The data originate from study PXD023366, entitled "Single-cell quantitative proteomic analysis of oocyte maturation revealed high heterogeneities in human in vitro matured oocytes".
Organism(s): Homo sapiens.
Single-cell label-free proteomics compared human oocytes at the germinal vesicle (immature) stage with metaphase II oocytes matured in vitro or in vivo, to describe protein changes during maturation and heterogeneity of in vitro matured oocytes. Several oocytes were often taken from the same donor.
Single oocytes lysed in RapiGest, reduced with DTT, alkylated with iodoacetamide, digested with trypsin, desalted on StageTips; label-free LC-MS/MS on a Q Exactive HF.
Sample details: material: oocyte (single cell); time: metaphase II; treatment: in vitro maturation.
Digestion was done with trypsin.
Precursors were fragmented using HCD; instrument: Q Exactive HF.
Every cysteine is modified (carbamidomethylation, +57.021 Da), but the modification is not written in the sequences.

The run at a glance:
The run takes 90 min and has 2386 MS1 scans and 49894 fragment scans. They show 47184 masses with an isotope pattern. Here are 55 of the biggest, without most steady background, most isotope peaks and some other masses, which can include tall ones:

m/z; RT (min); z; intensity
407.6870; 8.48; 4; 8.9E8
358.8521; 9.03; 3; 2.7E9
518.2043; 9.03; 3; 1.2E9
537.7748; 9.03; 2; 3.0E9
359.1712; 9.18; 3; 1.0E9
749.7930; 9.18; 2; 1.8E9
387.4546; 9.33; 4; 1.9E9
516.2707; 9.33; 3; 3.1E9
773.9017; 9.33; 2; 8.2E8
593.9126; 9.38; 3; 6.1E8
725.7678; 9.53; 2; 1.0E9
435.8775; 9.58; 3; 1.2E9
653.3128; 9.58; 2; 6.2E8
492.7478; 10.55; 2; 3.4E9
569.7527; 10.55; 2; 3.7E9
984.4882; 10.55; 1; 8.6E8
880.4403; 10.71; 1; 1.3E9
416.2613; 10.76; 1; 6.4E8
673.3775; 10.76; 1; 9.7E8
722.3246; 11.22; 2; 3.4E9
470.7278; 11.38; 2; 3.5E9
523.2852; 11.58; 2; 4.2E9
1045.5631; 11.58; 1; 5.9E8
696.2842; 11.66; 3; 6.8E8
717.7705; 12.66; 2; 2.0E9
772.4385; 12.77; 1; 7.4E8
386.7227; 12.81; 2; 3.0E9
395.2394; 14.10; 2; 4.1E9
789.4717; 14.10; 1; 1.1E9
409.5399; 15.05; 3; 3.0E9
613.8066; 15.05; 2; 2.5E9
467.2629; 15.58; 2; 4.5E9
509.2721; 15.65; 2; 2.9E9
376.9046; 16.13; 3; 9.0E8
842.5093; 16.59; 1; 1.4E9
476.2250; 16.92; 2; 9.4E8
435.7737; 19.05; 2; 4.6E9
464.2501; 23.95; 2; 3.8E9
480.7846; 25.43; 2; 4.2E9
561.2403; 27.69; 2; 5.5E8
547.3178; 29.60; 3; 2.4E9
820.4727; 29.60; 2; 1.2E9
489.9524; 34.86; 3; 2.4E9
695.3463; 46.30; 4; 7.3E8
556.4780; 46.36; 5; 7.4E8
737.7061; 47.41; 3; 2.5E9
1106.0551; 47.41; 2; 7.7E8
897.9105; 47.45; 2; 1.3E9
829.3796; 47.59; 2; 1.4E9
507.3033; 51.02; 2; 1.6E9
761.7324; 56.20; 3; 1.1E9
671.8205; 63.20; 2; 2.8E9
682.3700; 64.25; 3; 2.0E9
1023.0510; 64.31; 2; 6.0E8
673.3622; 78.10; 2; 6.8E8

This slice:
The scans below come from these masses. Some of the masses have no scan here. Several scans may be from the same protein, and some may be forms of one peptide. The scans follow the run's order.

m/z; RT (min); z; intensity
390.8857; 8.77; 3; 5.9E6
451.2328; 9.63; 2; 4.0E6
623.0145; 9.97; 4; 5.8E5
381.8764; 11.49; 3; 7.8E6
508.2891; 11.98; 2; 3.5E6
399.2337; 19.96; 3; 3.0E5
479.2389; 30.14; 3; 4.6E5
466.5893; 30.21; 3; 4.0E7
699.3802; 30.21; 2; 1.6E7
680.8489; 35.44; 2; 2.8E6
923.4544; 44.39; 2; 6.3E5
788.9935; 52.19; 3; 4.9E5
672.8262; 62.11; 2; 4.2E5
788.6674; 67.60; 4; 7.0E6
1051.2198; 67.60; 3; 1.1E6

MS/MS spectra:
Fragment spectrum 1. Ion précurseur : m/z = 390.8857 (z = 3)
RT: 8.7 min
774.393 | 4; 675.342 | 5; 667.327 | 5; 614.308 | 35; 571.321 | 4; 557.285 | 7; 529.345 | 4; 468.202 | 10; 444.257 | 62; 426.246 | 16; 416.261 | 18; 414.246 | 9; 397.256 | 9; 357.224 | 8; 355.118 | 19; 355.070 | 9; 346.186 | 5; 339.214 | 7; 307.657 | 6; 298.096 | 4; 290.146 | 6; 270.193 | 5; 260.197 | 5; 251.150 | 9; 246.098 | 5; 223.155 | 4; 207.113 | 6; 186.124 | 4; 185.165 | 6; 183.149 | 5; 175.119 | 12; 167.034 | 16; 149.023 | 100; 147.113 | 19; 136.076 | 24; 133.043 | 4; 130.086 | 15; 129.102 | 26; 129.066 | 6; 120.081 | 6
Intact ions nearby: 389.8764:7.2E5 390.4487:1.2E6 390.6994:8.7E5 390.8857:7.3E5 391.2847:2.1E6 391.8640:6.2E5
ID: RLSSLGCHLK
Conf.: confident, 99%
Protein: Arginase-2, mitochondrial (ARG2, P78540)
Explained peaks:
* 444.257 = b4
* 614.308 = y5
* 129.102 = y1-H2O
* 355.118 = internal GCH
* 147.113 = y1
* 416.261 = a4
* 426.246 = b4-H2O
* 130.086 = y1-NH3
* 468.202 = internal LGCH
* 397.256 = y3
* 357.224 = b3
* 557.285 = y4
* 339.214 = b3-H2O
* 307.657 = y5++
* 260.197 = y2
* 270.193 = b2
* 774.393 = b7
* 133.043 = imm. C(cam)

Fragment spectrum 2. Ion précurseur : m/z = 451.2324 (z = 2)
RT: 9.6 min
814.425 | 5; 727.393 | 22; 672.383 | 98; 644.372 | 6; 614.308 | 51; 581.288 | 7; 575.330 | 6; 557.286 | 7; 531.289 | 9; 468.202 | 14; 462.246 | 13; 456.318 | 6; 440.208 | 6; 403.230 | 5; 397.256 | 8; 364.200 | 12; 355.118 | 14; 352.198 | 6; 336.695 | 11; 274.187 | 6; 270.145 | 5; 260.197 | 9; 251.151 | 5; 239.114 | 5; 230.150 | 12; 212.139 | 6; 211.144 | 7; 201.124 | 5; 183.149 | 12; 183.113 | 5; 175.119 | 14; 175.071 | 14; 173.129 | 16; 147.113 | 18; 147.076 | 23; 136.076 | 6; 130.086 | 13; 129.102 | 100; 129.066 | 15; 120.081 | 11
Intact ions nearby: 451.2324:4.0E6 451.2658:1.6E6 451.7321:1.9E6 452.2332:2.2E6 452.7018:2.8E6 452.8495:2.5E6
Relative to scan 1, the neutral mass is about 269.19 Da lighter. Recurring here: scan 1's y1, y2, y3, y4 and y5. Shifted by that mass: that scan's b4 to 175.071 (b2 here).
ID: SSLGCHLK
Conf.: confident, 99%
Protein: Arginase-2, mitochondrial (ARG2, P78540)
Explained peaks:
* 129.102 = y1-H2O
* 614.308 = y5
* 147.076 = a2
* 727.393 = y6
* 147.113 = y1
* 468.202 = internal LGCH
* 175.071 = b2
* 355.118 = internal GCH
* 130.086 = y1-NH3
* 364.200 = y6++
* 260.197 = y2
* 397.256 = y3
* 557.286 = y4
* 270.145 = b3-H2O
* 814.425 = y7

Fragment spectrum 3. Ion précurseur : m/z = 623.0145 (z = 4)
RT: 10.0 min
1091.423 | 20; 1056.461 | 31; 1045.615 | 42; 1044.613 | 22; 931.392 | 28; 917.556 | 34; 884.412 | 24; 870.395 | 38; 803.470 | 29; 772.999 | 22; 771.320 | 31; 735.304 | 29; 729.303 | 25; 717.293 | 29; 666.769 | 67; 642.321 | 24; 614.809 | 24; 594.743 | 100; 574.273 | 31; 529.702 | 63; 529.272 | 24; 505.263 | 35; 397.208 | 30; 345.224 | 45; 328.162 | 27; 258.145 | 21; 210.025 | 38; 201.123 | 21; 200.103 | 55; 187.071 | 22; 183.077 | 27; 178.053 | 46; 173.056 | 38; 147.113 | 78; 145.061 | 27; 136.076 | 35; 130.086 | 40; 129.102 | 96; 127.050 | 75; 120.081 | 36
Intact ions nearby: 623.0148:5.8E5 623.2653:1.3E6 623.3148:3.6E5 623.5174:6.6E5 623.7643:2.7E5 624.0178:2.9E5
ID: GDLSRPEDADTSGPCCEHTQEK
Conf.: confident, 99%
Protein: Tether containing UBX domain for GLUT4 (ASPSCR1, Q9BZE9)
Explained peaks:
* 594.743 = y9++
* 129.102 = y1-H2O
* 147.113 = y1
* 666.769 = y11++
* 130.086 = y1-NH3
* 173.056 = b2
* 870.395 = b8
* 505.263 = y4
* 1056.461 = b10
* 771.320 = b15-NH3++
* 735.304 = y19+++
* 717.293 = y12++
* 931.392 = y7
* 145.061 = a2
* 529.272 = b5
* 642.321 = y5
* 772.999 = y20+++
* 187.071 = internal DA
* 201.123 = internal LS
* 258.145 = a3
* 1091.423 = y8

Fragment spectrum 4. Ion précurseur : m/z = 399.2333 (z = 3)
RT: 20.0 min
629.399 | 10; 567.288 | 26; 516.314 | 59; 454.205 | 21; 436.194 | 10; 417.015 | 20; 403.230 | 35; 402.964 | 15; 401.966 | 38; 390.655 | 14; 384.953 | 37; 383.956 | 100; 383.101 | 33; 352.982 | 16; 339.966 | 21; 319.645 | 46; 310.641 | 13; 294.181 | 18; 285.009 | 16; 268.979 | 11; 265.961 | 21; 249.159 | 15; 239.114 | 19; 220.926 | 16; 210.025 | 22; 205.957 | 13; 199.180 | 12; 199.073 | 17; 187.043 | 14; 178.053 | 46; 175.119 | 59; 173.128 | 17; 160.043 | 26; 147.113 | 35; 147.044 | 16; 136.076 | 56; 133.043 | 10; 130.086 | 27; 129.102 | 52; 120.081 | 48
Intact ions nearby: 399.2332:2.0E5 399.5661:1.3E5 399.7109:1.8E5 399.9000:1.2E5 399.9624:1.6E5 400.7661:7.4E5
ID: THSQLLIIDR
Conf.: confident, 99%
Protein: Syntaxin-binding protein 3 (STXBP3, O00186)
Explained peaks:
* 516.314 = y4
* 175.119 = y1
* 403.230 = y3
* 567.288 = b5
* 454.205 = b4
* 239.114 = b2
* 629.399 = y5
* 436.194 = b4-H2O

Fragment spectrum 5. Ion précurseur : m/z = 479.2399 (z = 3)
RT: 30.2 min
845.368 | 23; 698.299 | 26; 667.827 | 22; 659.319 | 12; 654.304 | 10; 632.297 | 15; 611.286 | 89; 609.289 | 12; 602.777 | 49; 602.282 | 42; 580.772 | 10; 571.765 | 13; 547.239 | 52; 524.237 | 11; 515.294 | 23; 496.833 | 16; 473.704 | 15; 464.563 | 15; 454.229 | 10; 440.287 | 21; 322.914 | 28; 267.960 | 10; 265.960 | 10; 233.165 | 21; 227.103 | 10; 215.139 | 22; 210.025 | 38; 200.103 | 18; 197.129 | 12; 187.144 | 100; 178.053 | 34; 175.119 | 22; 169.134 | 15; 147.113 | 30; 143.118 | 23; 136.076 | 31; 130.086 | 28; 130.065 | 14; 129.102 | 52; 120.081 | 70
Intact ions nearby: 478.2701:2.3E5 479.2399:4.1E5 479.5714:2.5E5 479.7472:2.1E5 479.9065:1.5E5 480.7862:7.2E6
ID: TIMKPLEYQFK with a potassium ion in place of a proton (+37.956 Da) (unlocalised)
Conf.: possible, 40%
Protein: Transducin-like enhancer protein 6 (TLE6, Q9H808), if the peptide is right
Explained peaks:
* 187.144 = a2
* 611.286 = y9++
* 120.081 = imm. F
* 129.102 = y1-H2O
* 602.777 = y9-NH3++
* 602.282 = y9-H2O++
* 136.076 = imm. Y
* 147.113 = y1
* 130.086 = y1-NH3
* 667.827 = y10++
* 215.139 = b2
* 571.765 = b9++
* 659.319 = y10-NH3++
* 197.129 = b2-H2O

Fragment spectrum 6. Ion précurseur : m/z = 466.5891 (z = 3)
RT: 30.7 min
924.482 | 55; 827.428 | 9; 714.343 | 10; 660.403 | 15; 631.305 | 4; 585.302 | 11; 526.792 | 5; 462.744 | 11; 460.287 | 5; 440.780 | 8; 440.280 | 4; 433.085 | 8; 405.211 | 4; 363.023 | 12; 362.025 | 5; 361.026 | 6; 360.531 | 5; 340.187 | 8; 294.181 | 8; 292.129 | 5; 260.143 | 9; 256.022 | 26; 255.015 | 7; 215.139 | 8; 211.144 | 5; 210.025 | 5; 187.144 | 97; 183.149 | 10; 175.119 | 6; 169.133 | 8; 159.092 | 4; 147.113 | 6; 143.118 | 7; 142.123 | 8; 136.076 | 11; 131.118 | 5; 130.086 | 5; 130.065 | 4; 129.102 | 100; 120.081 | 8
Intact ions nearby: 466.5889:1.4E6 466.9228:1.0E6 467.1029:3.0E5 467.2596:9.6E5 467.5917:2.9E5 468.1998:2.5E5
ID: TIMKPLEYQFK
Conf.: confident, 99%
Protein: Transducin-like enhancer protein 6 (TLE6, Q9H808)
Explained peaks:
* 129.102 = y1-H2O
* 187.144 = a2
* 924.482 = y7
* 462.744 = y7++
* 136.076 = imm. Y
* 585.302 = y4
* 714.343 = y5
* 183.149 = internal PL-CO
* 260.143 = internal MK
* 827.428 = y6
* 340.187 = internal PLE
* 294.181 = y2
* 120.081 = imm. F
* 215.139 = b2
* 147.113 = y1
* 211.144 = internal PL
* 130.086 = y1-NH3
* 526.792 = y8++
* 292.129 = internal YQ
* 631.305 = internal PLEYQ
* 405.211 = y3-NH3

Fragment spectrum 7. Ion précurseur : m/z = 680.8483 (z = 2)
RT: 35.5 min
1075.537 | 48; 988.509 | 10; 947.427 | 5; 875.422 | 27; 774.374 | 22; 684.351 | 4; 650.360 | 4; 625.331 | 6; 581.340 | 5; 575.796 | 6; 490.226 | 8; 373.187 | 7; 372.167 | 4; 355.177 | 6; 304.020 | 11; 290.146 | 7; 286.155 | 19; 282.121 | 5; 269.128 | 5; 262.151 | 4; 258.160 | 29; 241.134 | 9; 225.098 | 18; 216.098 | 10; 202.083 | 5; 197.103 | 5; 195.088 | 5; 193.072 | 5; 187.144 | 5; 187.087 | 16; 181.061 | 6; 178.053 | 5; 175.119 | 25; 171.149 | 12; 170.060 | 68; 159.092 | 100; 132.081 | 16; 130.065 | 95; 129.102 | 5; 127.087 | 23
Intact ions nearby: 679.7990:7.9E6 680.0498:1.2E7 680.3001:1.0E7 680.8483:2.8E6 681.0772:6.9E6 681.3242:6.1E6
ID: VWSLTGQVAEDR
Conf.: probable, 90%
Not ruled out: WVSLTGQVAEDR - unlikely, 5%
Protein: Transducin-like enhancer protein 6 (TLE6, Q9H808)
Explained peaks (top candidate):
* 159.092 = imm. W
* 1075.537 = y10
* 258.160 = a2
* 875.422 = y8
* 175.119 = y1
* 774.374 = y7
* 286.155 = b2
* 988.509 = y9
* 490.226 = y4
* 373.187 = b3
* 290.146 = y2
* 355.177 = b3-H2O

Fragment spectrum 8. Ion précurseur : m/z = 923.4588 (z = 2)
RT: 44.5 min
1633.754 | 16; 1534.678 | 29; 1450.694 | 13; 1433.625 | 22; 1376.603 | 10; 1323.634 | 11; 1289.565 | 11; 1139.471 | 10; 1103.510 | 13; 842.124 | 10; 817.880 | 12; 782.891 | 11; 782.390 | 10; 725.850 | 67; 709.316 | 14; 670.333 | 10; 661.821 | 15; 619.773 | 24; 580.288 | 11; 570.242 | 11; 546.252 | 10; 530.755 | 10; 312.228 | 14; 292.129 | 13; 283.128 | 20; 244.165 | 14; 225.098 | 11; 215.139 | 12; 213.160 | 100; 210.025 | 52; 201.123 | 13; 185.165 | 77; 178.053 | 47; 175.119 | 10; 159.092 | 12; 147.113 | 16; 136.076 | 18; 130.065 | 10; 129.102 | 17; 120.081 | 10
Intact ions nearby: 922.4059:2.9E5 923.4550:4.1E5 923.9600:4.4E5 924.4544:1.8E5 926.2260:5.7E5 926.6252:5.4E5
ID: LVVTGSGEHASVYQITY with a sodium ion in place of a proton (+21.982 Da); the site is not settled
Conf.: probable, 90%
Protein: Transducin-like enhancer protein 6 (TLE6, Q9H808)
Explained peaks:
* 213.160 = b2
* 185.165 = a2
* 725.850 = b14++
* 1534.678 = y14
* 1433.625 = y13
* 283.128 = y2
* 136.076 = imm. Y
* 1633.754 = y15
* 661.821 = b13++
* 312.228 = b3
* 1450.694 = b14
* 201.123 = internal VT
* 292.129 = internal YQ
* 215.139 = internal IT
* 1289.565 = y11
* 782.891 = b15++ iso1
* 580.288 = b12++
* 530.755 = b11++
* 782.390 = b15++
* 1376.603 = y12

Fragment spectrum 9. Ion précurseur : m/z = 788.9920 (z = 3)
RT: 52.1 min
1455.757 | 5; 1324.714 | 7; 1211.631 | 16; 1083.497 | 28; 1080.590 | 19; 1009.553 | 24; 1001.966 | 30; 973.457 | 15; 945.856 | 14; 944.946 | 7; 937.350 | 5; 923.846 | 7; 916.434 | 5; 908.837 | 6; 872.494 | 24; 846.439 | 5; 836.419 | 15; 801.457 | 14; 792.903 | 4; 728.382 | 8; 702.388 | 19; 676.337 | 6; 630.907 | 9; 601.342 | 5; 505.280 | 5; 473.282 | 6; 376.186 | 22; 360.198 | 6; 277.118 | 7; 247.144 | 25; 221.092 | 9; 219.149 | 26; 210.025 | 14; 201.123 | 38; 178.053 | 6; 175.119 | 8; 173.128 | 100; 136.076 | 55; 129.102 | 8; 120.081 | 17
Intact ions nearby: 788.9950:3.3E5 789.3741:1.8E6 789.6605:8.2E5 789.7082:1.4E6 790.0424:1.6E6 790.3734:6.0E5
ID: VFEVPEMSPVTCCDVSSNNR plus a calcium ion in place of two protons (+37.947 Da), site not determined
Conf.: possible, 40%
Protein: Transducin-like enhancer protein 6 (TLE6, Q9H808), if the peptide is right
Explained peaks:
* 219.149 = a2
* 247.144 = b2
* 376.186 = b3
* 120.081 = imm. F
* 945.856 = y16++
* 175.119 = y1
* 676.337 = y6
* 937.350 = y16-NH3++

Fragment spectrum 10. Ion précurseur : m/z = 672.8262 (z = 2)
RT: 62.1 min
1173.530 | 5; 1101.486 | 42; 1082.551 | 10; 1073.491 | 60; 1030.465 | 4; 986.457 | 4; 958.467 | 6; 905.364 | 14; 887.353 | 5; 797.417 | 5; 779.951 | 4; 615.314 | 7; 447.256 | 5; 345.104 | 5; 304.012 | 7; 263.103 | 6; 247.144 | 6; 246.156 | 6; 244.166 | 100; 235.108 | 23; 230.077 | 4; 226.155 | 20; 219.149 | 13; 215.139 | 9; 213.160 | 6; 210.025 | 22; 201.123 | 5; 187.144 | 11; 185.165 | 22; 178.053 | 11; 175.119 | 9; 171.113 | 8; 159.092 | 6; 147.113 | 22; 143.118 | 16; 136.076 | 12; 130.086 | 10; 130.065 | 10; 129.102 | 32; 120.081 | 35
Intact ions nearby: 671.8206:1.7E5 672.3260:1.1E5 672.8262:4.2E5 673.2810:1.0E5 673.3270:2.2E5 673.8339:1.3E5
ID: DFGDLSFTPVPK, carrying a sodium ion in place of a proton (+21.982 Da) at an undetermined site
Conf.: possible, 40%
Protein: Arginase-2, mitochondrial (ARG2, P78540), if the peptide is right
Explained peaks:
* 244.166 = y2
* 1073.491 = a10
* 1101.486 = b10
* 120.081 = imm. F
* 129.102 = y1-H2O
* 235.108 = a2
* 147.113 = y1
* 226.155 = y2-H2O
* 905.364 = b8
* 1082.551 = y10
* 130.086 = y1-NH3
* 615.314 = y11++
* 263.103 = b2
* 201.123 = internal LS
* 887.353 = b8-H2O

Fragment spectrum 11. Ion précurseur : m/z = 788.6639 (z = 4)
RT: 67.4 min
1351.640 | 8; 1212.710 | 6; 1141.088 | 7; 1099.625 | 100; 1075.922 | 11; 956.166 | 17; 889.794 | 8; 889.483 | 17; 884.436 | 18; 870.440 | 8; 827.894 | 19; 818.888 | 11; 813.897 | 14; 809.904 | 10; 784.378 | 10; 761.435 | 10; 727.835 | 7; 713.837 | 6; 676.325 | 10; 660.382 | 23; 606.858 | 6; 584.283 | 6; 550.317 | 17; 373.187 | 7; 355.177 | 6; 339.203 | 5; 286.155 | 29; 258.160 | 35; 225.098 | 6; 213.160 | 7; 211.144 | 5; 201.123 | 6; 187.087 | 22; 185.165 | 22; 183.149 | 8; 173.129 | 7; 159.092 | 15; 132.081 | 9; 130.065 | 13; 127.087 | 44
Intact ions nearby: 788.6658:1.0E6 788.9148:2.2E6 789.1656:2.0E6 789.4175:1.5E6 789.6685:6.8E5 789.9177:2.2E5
ID: VWSLTGQVAEDRFPESHLPIQTPGAFLR
Conf.: probable, 90%
Protein: Transducin-like enhancer protein 6 (TLE6, Q9H808)
Explained peaks:
* 1099.625 = y10
* 258.160 = a2
* 286.155 = b2
* 660.382 = y6
* 889.483 = y8
* 956.166 = y26+++
* 550.317 = y10++
* 159.092 = imm. W
* 761.435 = y7
* 183.149 = internal LP-CO
* 373.187 = b3
* 173.129 = internal SL-CO
* 1141.088 = y20++
* 1212.710 = y11
* 606.858 = y11++
* 225.098 = internal SH
* 355.177 = b3-H2O
* 201.123 = internal SL
* 211.144 = internal LP
* 339.203 = internal PIQ

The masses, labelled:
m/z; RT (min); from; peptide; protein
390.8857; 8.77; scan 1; RLSSLGCHLK; ARG2
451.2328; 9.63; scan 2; SSLGCHLK; ARG2
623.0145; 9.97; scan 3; GDLSRPEDADTSGPCCEHTQEK; ASPSCR1
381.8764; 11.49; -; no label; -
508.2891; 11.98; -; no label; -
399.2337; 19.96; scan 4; THSQLLIIDR; STXBP3
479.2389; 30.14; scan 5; TIMKPLEYQFK and a potassium ion in place of a proton (+37.956 Da), position not fixed by the fragments (only a guess); TLE6, if the peptide is right
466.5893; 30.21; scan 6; TIMKPLEYQFK; TLE6
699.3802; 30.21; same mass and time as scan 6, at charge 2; TIMKPLEYQFK; TLE6
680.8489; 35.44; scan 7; VWSLTGQVAEDR; TLE6
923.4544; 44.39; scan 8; LVVTGSGEHASVYQITY with a sodium ion in place of a proton (+21.982 Da) (unlocalised); TLE6
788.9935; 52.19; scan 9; VFEVPEMSPVTCCDVSSNNR + a calcium ion in place of two protons (+37.947 Da) (site open) (only a guess); TLE6, if the peptide is right
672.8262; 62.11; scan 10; DFGDLSFTPVPK plus a sodium ion in place of a proton (+21.982 Da), site not determined (only a guess); ARG2, if the peptide is right
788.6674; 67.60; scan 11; VWSLTGQVAEDRFPESHLPIQTPGAFLR; TLE6
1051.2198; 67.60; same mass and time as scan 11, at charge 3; VWSLTGQVAEDRFPESHLPIQTPGAFLR; TLE6

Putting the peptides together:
- Scans 1 and 2: 2 peptides of Arginase-2, mitochondrial (ARG2, P78540). These scans cover residues 57-66 of its 354 residues. Scan 10 may belong here too.
- Scans 6, 7, 8 and 11: 4 peptides of Transducin-like enhancer protein 6 (TLE6, Q9H808). These scans cover residues 311-338, 450-460 and 556-572 of its 572 residues. Scans 5 and 9 may belong here too.